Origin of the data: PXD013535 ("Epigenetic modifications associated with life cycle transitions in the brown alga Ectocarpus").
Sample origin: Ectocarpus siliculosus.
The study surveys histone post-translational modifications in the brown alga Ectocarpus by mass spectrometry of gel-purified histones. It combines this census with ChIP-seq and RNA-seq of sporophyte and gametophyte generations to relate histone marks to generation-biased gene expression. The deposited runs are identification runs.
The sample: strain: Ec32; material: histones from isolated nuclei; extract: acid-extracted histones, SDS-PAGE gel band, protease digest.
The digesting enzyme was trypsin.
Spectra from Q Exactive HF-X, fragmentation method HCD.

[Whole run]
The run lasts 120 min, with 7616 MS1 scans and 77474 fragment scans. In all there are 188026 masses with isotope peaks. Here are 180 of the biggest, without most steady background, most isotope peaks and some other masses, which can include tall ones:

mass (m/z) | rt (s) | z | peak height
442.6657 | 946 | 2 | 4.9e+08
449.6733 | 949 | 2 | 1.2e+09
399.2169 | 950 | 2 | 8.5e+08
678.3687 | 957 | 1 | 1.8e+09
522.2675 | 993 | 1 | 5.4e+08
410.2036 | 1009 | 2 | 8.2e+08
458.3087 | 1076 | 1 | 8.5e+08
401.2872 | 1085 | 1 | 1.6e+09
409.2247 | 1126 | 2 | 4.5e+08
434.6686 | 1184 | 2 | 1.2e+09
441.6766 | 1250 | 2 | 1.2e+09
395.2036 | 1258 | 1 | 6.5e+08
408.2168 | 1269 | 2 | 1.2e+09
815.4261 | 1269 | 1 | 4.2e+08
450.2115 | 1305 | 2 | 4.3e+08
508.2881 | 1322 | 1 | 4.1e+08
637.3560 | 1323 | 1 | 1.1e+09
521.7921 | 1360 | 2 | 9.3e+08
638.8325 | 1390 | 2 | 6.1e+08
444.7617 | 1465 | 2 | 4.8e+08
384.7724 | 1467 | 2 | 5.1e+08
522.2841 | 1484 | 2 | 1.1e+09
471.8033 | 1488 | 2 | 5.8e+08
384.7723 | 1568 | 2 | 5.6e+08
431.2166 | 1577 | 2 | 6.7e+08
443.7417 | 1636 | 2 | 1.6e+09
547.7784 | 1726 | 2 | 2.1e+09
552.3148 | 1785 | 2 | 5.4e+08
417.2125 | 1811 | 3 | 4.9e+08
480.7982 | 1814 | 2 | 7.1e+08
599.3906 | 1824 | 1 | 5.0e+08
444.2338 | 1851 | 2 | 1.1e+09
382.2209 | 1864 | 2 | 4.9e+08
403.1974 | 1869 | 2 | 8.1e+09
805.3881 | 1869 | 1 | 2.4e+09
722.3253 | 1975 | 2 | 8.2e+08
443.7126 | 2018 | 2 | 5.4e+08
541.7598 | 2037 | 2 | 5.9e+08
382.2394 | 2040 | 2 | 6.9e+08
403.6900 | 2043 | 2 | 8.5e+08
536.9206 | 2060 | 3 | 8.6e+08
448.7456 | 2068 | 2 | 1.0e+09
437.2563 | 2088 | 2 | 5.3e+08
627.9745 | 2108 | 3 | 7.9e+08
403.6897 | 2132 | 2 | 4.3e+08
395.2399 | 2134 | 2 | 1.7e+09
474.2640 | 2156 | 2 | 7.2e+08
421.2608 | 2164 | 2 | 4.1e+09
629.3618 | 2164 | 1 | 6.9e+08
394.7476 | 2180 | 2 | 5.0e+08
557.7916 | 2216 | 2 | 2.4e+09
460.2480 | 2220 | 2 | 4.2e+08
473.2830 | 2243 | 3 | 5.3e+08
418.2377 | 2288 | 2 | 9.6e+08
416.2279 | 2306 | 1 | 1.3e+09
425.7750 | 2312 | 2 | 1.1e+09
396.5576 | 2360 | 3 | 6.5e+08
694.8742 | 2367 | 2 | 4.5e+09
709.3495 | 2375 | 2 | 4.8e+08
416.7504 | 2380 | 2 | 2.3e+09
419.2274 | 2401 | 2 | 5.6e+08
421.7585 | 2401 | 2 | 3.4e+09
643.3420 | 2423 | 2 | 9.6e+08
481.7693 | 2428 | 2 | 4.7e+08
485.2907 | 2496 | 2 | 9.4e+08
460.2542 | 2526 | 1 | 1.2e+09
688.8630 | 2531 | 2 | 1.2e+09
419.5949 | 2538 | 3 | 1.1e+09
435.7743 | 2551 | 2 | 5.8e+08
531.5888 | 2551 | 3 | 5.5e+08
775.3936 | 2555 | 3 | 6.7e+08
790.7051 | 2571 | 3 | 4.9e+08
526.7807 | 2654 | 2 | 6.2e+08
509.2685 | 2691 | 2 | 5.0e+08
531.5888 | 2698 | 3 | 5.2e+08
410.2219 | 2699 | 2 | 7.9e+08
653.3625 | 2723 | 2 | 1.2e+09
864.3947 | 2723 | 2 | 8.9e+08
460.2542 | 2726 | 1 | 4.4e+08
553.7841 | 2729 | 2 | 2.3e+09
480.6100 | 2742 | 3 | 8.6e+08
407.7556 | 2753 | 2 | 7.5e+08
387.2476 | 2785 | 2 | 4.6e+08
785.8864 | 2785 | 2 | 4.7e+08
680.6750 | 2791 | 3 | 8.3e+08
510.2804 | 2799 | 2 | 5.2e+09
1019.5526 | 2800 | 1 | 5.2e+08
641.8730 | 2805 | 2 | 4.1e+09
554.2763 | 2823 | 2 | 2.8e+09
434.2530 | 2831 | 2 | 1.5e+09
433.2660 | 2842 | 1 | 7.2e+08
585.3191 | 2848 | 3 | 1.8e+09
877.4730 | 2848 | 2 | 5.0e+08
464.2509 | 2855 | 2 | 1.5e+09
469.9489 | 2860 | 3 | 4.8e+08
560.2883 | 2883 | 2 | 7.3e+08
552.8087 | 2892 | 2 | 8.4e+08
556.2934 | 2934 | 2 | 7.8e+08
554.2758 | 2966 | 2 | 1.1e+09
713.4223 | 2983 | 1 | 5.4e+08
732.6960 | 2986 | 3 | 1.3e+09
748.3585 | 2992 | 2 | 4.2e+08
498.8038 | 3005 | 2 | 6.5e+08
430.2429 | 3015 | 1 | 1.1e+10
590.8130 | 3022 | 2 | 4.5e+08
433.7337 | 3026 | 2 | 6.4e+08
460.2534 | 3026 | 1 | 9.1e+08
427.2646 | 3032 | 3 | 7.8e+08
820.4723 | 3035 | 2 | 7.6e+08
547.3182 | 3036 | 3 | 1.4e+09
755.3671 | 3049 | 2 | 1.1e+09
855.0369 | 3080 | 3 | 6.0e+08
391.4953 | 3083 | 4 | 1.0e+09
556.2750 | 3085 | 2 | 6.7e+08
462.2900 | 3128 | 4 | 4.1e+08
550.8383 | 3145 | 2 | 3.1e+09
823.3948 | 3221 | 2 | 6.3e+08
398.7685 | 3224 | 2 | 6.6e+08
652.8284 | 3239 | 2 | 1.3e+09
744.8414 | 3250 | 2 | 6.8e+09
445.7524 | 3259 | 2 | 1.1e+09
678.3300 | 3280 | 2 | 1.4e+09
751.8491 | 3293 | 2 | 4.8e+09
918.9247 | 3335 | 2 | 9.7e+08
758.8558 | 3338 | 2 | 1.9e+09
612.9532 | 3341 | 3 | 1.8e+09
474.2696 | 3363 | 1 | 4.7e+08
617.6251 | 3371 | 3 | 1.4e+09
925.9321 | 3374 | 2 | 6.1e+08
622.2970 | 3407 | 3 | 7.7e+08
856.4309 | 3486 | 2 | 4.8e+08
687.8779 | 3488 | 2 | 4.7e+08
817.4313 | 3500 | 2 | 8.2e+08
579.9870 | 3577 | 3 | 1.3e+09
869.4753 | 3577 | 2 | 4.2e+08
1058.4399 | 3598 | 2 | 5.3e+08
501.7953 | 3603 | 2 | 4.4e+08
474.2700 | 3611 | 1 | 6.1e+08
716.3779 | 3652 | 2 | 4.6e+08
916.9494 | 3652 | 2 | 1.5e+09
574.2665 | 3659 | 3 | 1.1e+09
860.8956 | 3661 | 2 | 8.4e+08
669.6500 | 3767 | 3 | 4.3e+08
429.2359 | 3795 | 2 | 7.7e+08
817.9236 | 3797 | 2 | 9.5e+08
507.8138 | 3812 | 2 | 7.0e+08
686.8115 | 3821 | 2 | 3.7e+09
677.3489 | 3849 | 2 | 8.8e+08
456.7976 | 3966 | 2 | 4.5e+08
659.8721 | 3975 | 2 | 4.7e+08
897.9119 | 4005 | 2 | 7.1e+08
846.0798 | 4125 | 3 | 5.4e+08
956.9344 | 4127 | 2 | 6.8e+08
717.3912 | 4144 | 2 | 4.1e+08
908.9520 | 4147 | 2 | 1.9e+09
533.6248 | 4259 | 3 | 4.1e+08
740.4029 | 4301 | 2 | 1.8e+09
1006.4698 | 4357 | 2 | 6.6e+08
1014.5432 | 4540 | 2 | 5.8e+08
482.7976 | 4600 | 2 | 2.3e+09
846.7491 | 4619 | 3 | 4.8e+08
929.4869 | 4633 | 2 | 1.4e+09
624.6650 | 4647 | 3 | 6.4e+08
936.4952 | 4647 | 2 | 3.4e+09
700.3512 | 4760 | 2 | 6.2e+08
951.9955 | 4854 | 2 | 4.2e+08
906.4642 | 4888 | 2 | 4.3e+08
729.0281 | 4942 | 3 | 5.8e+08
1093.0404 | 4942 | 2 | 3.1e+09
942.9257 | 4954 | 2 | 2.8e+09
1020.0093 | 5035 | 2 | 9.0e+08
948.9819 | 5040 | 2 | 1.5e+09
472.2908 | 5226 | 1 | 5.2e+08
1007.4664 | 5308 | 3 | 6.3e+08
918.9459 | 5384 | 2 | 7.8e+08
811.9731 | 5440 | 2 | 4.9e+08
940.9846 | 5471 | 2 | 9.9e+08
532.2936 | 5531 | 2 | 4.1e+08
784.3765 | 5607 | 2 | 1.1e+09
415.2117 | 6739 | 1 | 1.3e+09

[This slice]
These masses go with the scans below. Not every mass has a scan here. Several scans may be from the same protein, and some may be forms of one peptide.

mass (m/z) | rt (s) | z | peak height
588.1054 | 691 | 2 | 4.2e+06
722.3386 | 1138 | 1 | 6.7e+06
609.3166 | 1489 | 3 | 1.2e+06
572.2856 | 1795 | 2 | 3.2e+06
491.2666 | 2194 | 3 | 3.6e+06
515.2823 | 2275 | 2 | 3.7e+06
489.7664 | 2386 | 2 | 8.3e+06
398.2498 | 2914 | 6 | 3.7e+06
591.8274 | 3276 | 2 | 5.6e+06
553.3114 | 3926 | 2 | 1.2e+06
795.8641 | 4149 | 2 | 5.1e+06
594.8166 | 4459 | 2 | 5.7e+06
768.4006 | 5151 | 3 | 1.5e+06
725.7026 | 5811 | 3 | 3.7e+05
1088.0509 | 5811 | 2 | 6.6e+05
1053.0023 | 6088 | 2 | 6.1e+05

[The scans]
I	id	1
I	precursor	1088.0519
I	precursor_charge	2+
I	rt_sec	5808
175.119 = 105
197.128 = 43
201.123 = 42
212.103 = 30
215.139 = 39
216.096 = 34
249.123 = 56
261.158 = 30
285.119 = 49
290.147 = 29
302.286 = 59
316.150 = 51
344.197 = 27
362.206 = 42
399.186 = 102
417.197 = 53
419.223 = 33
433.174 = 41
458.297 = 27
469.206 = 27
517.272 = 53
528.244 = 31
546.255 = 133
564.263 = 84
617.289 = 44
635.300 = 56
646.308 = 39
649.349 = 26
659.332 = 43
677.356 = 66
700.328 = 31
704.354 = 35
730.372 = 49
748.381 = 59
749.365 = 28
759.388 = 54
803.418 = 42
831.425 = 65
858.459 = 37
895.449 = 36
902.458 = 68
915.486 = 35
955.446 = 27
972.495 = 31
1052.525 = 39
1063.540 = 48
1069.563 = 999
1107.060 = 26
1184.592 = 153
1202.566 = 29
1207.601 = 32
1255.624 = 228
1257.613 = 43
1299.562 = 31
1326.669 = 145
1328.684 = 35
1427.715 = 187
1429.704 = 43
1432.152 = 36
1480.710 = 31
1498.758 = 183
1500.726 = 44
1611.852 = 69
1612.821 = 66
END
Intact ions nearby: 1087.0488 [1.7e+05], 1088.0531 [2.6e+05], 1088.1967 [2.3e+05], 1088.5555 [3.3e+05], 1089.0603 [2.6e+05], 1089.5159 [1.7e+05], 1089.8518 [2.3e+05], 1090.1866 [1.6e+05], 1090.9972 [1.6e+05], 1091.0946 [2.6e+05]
Likeliest peptide: SDITFLATAADPGGVLENLDR (0.99)
Fragment assignments: 175.119 (y1), 290.147 (y2), 517.272 (y4), 646.308 (y5), 759.388 (y6), 858.459 (y7), 915.486 (y8), 972.495 (y9), 1069.563 (y10), 1184.592 (y11), 1255.624 (y12), 1326.669 (y13), 1427.715 (y14), 1498.758 (y15), 1611.852 (y16), 316.150 (b3), 417.197 (b4), 564.263 (b5), 677.356 (b6), 748.381 (b7), 1052.525 (y10-NH3), 1480.710 (y15-H2O), 399.186 (b4-H2O), 546.255 (b5-H2O), 659.332 (b6-H2O), 730.372 (b7-H2O), 831.425 (b8-H2O), 902.458 (b9-H2O), 197.128 (int. IT-H2O), 212.103 (int. PGG), 215.139 (int. IT), 249.123 (int. TF), 261.158 (int. FL), 344.197 (int. ITF-H2O), 362.206 (int. ITF)

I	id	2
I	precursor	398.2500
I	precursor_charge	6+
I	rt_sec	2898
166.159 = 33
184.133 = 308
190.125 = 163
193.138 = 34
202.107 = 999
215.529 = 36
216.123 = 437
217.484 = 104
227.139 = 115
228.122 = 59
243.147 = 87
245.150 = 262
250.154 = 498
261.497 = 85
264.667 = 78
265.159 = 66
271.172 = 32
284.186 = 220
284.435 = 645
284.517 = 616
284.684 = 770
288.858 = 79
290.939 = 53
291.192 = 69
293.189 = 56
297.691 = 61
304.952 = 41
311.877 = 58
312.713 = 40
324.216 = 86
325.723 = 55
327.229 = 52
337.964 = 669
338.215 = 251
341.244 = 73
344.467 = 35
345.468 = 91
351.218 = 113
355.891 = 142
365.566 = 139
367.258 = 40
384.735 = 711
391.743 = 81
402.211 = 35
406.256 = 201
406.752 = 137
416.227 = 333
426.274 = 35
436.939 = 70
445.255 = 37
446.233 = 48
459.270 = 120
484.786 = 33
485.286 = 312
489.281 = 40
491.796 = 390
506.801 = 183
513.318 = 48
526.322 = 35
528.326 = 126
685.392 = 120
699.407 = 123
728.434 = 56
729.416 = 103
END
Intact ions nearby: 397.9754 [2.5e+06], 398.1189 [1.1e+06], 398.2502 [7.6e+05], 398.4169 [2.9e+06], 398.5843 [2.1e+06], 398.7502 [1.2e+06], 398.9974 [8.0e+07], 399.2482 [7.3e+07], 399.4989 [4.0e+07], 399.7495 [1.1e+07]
Likeliest peptide: no reliable match

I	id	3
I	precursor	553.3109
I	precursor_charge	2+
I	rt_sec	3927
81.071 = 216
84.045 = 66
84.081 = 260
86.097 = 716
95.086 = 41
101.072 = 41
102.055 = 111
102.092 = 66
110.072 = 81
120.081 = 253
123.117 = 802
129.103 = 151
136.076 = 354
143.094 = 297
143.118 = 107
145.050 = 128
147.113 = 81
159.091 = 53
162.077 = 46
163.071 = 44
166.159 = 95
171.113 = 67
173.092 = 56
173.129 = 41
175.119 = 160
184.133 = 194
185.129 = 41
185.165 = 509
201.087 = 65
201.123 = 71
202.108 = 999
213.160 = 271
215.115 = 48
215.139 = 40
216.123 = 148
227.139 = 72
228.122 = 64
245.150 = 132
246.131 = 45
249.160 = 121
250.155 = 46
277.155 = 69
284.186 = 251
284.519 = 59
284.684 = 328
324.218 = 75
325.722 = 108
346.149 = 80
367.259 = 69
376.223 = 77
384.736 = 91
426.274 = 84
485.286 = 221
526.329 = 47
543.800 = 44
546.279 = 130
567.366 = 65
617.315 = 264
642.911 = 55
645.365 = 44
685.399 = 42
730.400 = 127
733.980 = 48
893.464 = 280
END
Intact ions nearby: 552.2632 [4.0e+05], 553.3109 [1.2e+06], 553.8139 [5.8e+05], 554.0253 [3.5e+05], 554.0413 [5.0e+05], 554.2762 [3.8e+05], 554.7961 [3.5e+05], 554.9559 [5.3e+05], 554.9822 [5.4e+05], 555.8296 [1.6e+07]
Likeliest peptide: LVYLAWANR (0.99)
Fragment assignments: 175.119 (y1), 546.279 (y4), 617.315 (y5), 730.400 (y6), 893.464 (y7), 213.160 (b2), 376.223 (b3), 185.165 (a2), 86.097 (imm. L/I), 136.076 (imm. Y), 159.091 (imm. W)

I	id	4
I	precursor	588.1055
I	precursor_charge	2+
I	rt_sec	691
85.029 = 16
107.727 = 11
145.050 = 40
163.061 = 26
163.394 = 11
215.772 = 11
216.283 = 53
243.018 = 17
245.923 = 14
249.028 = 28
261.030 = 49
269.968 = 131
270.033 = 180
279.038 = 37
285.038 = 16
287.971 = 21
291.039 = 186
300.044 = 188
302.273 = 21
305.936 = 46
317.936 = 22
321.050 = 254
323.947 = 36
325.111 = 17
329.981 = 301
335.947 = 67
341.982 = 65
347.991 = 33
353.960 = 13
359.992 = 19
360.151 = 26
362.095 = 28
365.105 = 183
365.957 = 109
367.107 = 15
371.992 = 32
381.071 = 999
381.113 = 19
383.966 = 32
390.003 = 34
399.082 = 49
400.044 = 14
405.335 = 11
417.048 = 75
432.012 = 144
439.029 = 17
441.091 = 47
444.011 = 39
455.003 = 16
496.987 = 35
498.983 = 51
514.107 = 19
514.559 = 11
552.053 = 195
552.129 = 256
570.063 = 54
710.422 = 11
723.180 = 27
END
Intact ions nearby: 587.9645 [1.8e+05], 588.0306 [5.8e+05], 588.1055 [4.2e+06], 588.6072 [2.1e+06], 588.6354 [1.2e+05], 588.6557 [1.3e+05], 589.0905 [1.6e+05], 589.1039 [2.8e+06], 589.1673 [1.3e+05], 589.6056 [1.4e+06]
Likeliest peptide: no reliable match

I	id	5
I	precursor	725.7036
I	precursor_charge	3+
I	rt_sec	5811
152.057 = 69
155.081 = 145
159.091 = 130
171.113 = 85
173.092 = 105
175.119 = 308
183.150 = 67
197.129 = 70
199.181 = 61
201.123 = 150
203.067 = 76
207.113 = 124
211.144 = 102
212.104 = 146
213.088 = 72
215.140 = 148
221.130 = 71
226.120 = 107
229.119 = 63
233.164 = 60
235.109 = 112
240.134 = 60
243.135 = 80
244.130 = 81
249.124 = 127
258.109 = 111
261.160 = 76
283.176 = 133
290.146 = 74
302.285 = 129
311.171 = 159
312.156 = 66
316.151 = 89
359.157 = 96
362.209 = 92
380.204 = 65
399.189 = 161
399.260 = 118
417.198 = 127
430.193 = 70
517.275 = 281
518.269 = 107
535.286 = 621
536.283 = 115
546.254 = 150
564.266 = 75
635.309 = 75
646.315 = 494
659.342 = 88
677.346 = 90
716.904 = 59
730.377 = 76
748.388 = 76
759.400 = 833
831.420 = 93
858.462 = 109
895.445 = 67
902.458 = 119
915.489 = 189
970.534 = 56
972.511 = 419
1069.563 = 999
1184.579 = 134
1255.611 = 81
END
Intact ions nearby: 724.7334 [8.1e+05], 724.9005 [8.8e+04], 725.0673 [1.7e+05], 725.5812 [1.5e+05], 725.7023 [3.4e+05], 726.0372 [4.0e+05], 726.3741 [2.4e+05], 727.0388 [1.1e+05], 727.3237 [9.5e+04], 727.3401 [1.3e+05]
Same neutral mass as scan 1, in a different charge state and at about the same time. The peaks in common include that scan's y2, y4, y5, y6, y7, y8, y9 and y10.
Likeliest peptide: SDITFLATAADPGGVLENLDR (0.99)
Fragment assignments: 175.119 (y1), 290.146 (y2), 517.275 (y4), 646.315 (y5), 759.400 (y6), 380.204 (y6^2), 858.462 (y7), 915.489 (y8), 972.511 (y9), 1069.563 (y10), 535.286 (y10^2), 203.067 (b2), 316.151 (b3), 417.198 (b4), 564.266 (b5), 677.346 (b6), 748.388 (b7), 399.189 (b4-H2O), 546.254 (b5-H2O), 659.342 (b6-H2O), 730.377 (b7-H2O), 831.420 (b8-H2O), 902.458 (b9-H2O), 155.081 (int. PG), 173.092 (int. AT), 197.129 (int. IT-H2O), 201.123 (int. DI-CO), 212.104 (int. PGG), 213.088 (int. DP), 215.140 (int. IT), 221.130 (int. TF-CO), 226.120 (int. ATA-H2O), 229.119 (int. DI), 233.164 (int. FL-CO), 243.135 (int. LE), 244.130 (int. ATA), 249.124 (int. TF), 258.109 (int. AAD), 261.160 (int. FL), 311.171 (int. PGGV), 359.157 (int. TAAD), 362.209 (int. ITF)

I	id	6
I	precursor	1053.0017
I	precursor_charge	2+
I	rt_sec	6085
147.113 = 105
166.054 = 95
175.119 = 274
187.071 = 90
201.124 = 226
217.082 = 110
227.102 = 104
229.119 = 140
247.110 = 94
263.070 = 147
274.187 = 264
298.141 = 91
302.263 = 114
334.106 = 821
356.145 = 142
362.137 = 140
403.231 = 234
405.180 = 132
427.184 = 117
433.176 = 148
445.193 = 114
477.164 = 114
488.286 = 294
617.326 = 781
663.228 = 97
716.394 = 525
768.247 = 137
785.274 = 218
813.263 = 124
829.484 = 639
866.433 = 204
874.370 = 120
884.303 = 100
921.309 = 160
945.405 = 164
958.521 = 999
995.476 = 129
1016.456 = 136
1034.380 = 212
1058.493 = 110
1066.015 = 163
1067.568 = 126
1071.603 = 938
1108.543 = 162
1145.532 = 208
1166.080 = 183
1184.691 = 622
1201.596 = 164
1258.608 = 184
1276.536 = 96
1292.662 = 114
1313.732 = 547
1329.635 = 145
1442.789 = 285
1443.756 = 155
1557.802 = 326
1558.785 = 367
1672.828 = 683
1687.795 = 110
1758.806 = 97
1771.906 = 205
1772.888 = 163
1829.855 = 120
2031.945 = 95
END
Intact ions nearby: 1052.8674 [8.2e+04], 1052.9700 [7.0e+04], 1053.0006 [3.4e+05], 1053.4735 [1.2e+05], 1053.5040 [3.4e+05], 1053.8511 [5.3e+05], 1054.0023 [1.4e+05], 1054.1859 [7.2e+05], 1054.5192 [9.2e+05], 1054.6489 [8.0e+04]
Likeliest peptide: not identified

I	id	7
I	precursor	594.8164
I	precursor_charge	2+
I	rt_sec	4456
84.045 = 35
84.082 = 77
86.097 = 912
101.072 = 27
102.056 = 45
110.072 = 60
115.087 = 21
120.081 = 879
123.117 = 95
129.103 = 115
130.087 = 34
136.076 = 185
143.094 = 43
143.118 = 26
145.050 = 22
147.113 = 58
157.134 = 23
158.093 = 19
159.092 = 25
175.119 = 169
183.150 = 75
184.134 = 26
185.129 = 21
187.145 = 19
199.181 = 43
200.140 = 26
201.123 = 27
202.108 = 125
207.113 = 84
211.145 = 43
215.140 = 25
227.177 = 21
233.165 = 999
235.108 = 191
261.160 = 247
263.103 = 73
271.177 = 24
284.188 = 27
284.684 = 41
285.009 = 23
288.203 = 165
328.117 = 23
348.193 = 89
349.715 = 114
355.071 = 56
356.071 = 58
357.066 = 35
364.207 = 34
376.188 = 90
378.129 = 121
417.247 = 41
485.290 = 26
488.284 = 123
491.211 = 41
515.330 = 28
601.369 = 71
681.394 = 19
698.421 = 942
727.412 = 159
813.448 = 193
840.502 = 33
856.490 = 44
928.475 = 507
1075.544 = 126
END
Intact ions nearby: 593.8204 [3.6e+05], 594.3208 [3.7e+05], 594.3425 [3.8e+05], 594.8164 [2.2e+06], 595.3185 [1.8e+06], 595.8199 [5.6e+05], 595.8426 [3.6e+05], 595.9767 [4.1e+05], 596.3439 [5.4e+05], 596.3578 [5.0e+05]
Likeliest peptide: LFDDPIAELR (0.99)
Fragment assignments: 175.119 (y1), 288.203 (y2), 417.247 (y3), 488.284 (y4), 601.369 (y5), 698.421 (y6), 349.715 (y6^2), 813.448 (y7), 928.475 (y8), 1075.544 (y9), 261.160 (b2), 376.188 (b3), 491.211 (b4), 158.093 (y1-NH3), 271.177 (y2-NH3), 681.394 (y6-NH3), 233.165 (a2), 348.193 (a3), 157.134 (int. IA-CO), 183.150 (int. PI-CO), 185.129 (int. IA), 211.145 (int. PI), 235.108 (int. FD-CO), 263.103 (int. FD), 328.117 (int. DDP), 378.129 (int. FDD), 84.045 (imm. E-H2O), 86.097 (imm. L/I), 102.056 (imm. E), 120.081 (imm. F)

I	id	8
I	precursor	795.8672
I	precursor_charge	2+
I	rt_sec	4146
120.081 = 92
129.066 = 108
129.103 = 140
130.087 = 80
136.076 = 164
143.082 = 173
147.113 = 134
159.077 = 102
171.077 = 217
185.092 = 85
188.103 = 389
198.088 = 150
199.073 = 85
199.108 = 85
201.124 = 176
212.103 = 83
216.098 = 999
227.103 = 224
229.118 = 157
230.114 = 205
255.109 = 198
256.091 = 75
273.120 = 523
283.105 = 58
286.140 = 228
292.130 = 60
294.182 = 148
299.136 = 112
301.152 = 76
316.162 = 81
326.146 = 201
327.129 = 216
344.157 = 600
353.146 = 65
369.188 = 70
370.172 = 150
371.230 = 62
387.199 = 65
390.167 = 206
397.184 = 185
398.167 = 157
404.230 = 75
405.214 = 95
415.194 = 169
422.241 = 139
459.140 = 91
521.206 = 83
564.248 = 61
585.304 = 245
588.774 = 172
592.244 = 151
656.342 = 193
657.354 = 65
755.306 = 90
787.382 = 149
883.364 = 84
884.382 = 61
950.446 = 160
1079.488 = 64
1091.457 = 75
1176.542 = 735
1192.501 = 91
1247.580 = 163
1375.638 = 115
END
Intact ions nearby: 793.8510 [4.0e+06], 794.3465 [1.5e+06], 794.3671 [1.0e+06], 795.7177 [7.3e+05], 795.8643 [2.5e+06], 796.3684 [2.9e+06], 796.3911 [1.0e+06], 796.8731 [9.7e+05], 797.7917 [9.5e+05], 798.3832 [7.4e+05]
Likeliest peptide: no confident match

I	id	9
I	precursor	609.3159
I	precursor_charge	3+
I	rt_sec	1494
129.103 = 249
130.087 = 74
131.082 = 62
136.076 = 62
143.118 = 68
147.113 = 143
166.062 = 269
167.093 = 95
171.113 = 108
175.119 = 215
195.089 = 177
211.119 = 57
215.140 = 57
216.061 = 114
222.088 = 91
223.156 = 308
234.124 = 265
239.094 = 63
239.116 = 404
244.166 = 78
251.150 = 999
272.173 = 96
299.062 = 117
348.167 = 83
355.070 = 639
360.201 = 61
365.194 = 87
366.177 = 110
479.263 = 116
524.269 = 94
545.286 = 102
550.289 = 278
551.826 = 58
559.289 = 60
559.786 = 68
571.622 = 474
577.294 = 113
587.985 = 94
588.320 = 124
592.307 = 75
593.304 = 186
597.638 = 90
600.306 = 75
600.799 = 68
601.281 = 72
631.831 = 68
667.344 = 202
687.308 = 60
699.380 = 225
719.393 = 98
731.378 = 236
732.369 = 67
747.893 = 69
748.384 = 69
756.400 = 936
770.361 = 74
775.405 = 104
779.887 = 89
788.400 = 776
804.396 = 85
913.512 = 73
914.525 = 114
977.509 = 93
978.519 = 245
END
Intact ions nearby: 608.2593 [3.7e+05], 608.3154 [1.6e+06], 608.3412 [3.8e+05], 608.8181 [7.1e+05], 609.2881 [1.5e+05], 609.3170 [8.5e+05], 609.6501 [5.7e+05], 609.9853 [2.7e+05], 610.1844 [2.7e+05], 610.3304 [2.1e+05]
Likeliest peptide: LHNQAAM[Oxidation]LRPATTTER (0.90)
Fragment assignments: 175.119 (y1), 631.831 (y11^2), 667.344 (y12^2), 731.378 (y13^2), 788.400 (y14^2), 571.622 (y15^3), 251.150 (b2), 365.194 (b3), 699.380 (y13-CH4SO^2), 756.400 (y14-CH4SO^2), 779.887 (y14-NH3^2), 348.167 (b3-NH3), 223.156 (a2), 587.985 (precursor-CH4SO^3), 601.281 (int. PATTTE), 588.320 (precursor-CH4SO^3 iso1)

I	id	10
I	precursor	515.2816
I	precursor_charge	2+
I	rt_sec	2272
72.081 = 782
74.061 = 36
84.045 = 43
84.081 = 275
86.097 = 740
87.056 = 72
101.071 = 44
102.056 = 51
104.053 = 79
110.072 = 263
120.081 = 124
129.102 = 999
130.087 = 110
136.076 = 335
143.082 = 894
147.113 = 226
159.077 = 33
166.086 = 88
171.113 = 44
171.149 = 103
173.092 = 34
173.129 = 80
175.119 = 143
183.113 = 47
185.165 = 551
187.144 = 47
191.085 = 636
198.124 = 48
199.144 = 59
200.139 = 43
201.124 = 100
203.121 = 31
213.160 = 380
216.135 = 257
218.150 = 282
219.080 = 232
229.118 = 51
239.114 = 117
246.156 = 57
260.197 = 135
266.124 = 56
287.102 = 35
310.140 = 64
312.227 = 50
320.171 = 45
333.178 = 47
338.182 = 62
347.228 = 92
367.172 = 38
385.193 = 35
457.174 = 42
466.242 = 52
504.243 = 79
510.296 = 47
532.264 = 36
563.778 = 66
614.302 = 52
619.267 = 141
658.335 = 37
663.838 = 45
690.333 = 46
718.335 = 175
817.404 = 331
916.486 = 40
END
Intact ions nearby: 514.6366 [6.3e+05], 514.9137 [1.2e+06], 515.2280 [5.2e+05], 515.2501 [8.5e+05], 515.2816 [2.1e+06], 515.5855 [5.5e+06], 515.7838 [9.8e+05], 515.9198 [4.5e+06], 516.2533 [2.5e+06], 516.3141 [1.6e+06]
Likeliest peptide: IVVVDEEAR (0.99)
Fragment assignments: 175.119 (y1), 246.156 (y2), 504.243 (y4), 619.267 (y5), 310.140 (y5^2), 718.335 (y6), 817.404 (y7), 916.486 (y8), 213.160 (b2), 312.227 (b3), 185.165 (a2), 72.081 (imm. V), 84.045 (imm. E-H2O), 86.097 (imm. L/I), 102.056 (imm. E)

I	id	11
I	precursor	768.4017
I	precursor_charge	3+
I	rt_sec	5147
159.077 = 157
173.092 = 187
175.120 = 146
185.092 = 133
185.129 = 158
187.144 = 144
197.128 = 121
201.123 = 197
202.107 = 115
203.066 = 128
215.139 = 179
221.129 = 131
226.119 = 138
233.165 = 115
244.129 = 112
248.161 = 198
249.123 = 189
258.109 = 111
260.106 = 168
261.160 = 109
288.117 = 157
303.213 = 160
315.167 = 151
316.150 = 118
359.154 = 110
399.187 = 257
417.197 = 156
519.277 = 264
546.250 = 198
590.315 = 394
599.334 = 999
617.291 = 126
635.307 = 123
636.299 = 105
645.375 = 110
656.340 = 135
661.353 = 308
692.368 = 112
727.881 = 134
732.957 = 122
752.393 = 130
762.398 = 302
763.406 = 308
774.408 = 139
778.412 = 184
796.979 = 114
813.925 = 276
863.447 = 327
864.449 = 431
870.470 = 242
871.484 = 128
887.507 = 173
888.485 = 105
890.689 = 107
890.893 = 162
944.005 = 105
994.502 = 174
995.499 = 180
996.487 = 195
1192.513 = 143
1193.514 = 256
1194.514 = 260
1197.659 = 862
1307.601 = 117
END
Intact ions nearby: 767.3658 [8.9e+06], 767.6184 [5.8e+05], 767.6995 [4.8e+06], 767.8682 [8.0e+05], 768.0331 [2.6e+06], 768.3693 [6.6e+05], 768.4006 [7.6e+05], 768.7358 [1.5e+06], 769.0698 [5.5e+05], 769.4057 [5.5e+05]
Against scan 1, the neutral mass is about 128.09 Da heavier. Recurring here: that scan's b3 and b4. Shifted by that mass: that scan's y1 to 303.213 (y2 here), y4 to 645.375 (y5 here), y5 to 774.408 (y6 here), y10 to 1197.659 (y11 here).
Likeliest peptide: SDITFLATAADPGGVLENLDRK (0.99)
Fragment assignments: 303.213 (y2), 645.375 (y5), 774.408 (y6), 887.507 (y7), 1197.659 (y11), 599.334 (y11^2), 692.368 (y13^2), 727.881 (y14^2), 778.412 (y15^2), 813.925 (y16^2), 870.470 (y17^2), 944.005 (y18^2), 203.066 (b2), 316.150 (b3), 417.197 (b4), 399.187 (b4-H2O), 546.250 (b5-H2O), 762.398 (precursor-H2O^3), 226.119 (int. ATA-H2O), 244.129 (int. ATA), 258.109 (int. AAD), 315.167 (int. ATAA), 359.154 (int. TAAD)
Likely also present: TGEFSLGGGDVGDLMTTAAGDVTK, 3+, precursor 767.03. Ions: 159.077 (b2), 248.161 (y2), 288.117 (b3), 519.277 (y5), 590.315 (y6), 635.307 (b6), 661.353 (y7), 863.447 (y9), 1192.513 (b13)

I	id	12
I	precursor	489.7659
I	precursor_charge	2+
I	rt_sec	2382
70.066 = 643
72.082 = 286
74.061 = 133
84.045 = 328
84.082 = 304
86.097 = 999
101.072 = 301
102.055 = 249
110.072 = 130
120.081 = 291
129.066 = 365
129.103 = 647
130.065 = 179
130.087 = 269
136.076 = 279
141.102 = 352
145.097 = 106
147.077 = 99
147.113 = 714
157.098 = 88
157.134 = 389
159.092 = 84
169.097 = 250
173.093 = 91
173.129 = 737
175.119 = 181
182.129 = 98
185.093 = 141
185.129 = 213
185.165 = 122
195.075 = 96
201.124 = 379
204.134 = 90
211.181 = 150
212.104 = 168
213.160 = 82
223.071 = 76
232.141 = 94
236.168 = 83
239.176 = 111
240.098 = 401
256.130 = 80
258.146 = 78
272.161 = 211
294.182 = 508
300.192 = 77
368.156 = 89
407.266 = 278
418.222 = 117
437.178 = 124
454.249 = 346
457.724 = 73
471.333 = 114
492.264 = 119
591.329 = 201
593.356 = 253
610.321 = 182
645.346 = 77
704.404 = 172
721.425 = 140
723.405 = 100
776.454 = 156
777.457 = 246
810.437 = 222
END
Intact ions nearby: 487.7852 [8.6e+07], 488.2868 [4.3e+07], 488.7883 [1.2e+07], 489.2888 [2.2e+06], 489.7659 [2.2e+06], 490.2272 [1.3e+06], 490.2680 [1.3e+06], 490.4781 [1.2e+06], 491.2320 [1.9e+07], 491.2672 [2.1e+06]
Likeliest peptide: APSLSTQFK (0.90)
Fragment assignments: 147.113 (y1), 294.182 (y2), 610.321 (y5), 723.405 (y6), 810.437 (y7), 454.249 (y8^2), 169.097 (b2), 256.130 (b3), 129.103 (y1-H2O), 130.087 (y1-NH3), 141.102 (a2), 70.066 (imm. P), 74.061 (imm. T), 84.045 (imm. Q-NH3), 84.082 (imm. K-NH3), 86.097 (imm. L/I), 101.072 (imm. Q), 120.081 (imm. F)

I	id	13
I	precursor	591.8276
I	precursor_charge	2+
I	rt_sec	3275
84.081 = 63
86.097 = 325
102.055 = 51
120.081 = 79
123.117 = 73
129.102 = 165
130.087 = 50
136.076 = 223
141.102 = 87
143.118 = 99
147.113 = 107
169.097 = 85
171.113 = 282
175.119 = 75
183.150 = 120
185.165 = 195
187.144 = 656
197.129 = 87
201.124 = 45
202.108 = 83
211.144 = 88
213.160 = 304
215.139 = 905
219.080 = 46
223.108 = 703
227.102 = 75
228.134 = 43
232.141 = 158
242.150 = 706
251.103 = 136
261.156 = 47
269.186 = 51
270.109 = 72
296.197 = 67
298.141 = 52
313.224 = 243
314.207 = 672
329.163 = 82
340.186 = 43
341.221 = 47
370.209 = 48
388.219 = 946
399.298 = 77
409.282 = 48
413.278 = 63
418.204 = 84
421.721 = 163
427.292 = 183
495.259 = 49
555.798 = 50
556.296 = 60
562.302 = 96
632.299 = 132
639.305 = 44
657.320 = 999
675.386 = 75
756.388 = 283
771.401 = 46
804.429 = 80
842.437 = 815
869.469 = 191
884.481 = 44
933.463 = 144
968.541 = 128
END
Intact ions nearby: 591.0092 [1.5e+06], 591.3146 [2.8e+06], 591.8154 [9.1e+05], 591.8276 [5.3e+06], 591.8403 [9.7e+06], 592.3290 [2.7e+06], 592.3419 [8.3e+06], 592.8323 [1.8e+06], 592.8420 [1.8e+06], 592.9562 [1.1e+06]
Likeliest peptide: IGAVPIVDADGR (0.99)
Fragment assignments: 175.119 (y1), 232.141 (y2), 418.204 (y4), 632.299 (y6), 842.437 (y8), 421.721 (y8^2), 171.113 (b2), 242.150 (b3), 341.221 (b4), 143.118 (a2), 313.224 (a4), 228.134 (int. GAV), 409.282 (int. VPIV), 86.097 (imm. L/I)

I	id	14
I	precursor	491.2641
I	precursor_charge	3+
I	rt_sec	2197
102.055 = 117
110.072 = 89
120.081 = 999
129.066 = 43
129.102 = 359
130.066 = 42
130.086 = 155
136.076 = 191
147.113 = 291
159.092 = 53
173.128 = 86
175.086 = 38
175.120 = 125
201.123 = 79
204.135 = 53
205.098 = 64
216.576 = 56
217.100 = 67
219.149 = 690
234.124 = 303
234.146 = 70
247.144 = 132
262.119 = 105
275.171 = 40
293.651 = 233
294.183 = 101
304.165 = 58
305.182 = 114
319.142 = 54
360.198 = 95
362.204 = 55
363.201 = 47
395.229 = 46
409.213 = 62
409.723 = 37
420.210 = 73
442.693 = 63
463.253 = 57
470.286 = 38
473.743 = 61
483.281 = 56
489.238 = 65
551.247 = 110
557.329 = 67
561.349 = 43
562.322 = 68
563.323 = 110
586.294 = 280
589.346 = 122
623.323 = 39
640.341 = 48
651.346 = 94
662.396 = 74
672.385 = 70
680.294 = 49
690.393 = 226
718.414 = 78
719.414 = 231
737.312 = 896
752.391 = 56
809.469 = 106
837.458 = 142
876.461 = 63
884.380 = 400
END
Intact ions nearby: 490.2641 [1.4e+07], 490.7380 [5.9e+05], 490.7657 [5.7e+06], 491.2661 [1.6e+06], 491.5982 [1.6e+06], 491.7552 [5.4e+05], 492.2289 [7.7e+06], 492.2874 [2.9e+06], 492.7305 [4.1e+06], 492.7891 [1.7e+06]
Likeliest peptide: SIKEVLSEPEGQR (0.80)
Fragment assignments: 175.120 (y1), 360.198 (y3), 489.238 (y4), 586.294 (y5), 293.651 (y5^2), 201.123 (b2), 557.329 (b5), 173.128 (a2), 102.055 (imm. E)
Likely also present: VFGEMDASK, 2+, precursor 492.23. Ions: 147.113 (y1), 234.146 (y2), 247.144 (b2), 304.165 (b3), 305.182 (y3), 420.210 (y4), 551.247 (y5), 680.294 (y6), 737.312 (y7), 884.380 (y8)

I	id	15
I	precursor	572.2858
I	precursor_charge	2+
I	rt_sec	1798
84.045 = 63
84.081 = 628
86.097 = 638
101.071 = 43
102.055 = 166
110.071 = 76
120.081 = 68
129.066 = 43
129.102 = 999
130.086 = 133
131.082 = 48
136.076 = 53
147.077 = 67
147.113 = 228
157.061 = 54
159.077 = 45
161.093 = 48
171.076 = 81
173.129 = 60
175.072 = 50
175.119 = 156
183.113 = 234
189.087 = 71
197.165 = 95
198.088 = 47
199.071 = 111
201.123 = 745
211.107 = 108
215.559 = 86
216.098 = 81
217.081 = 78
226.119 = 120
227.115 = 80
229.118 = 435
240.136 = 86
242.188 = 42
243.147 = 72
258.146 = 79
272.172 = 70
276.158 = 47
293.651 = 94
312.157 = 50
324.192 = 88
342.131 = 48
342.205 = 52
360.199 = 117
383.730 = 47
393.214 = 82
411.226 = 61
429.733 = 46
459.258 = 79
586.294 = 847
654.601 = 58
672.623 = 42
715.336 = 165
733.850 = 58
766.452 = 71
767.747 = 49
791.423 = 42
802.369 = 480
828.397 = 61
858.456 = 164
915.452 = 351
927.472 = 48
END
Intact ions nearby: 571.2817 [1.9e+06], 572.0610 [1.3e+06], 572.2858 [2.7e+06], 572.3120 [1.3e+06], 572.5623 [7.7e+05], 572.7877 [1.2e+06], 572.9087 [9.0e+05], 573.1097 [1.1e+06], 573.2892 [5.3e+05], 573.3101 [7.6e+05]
Likeliest peptide: EVLSEPEGQR (0.99)
Fragment assignments: 175.119 (y1), 360.199 (y3), 586.294 (y5), 293.651 (y5^2), 715.336 (y6), 802.369 (y7), 915.452 (y8), 229.118 (b2), 342.205 (b3), 211.107 (b2-H2O), 324.192 (b3-H2O), 411.226 (b4-H2O), 102.055 (a1), 201.123 (a2), 189.087 (int. SE-CO), 199.071 (int. SE-H2O), 217.081 (int. SE), 84.045 (imm. E-H2O), 86.097 (imm. L/I), 101.071 (imm. Q)

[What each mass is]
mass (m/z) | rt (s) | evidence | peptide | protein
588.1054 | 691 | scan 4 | unknown | -
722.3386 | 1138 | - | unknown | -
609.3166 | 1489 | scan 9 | LHNQAAM[Oxidation]LRPATTTER | Diacylglycerol kinase (D8LHV0)
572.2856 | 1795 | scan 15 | EVLSEPEGQR | 5\'-AMP-activated protein kinase subunit gamma-1 (AMPK gamma-1 chain) (AMPKg) (D7FN02)
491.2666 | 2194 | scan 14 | SIKEVLSEPEGQR (uncertain) | 5\'-AMP-activated protein kinase subunit gamma-1 (AMPK gamma-1 chain) (AMPKg) (D7FN02), if the peptide is right
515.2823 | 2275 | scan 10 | IVVVDEEAR | 5\'-AMP-activated protein kinase subunit gamma-1 (AMPK gamma-1 chain) (AMPKg) (D7FN02)
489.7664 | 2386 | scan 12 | APSLSTQFK | Hypothetical leucine rich repeat protein (D7G1J8)
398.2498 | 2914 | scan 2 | unknown | -
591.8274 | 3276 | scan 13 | IGAVPIVDADGR | 5\'-AMP-activated protein kinase subunit gamma-1 (AMPK gamma-1 chain) (AMPKg) (D7FN02)
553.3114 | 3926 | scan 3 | LVYLAWANR | Hypothetical leucine rich repeat protein (D7G1J8)
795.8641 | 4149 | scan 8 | unknown | -
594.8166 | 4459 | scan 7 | LFDDPIAELR | 5\'-AMP-activated protein kinase subunit gamma-1 (AMPK gamma-1 chain) (AMPKg) (D7FN02)
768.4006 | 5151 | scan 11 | SDITFLATAADPGGVLENLDRK | 5\'-AMP-activated protein kinase subunit gamma-1 (AMPK gamma-1 chain) (AMPKg) (D7FN02)
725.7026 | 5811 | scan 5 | SDITFLATAADPGGVLENLDR | 5\'-AMP-activated protein kinase subunit gamma-1 (AMPK gamma-1 chain) (AMPKg) (D7FN02)
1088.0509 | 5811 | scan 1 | SDITFLATAADPGGVLENLDR | 5\'-AMP-activated protein kinase subunit gamma-1 (AMPK gamma-1 chain) (AMPKg) (D7FN02)
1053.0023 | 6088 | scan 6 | unknown | -

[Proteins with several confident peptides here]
- Scans 1, 5, 7, 10, 11, 13 and 15: 6 peptides of 5\'-AMP-activated protein kinase subunit gamma-1 (AMPK gamma-1 chain) (AMPKg) (Esi_0172_0063, D7FN02). These scans cover residues 131-140, 203-212, 241-252, 260-281 and 322-330 of its 345 residues. Scan 14 may belong here too.
- Scans 3 and 12: 2 peptides of Hypothetical leucine rich repeat protein (Esi_0045_0095, D7G1J8). These scans cover residues 294-302 and 331-339 of its 628 residues.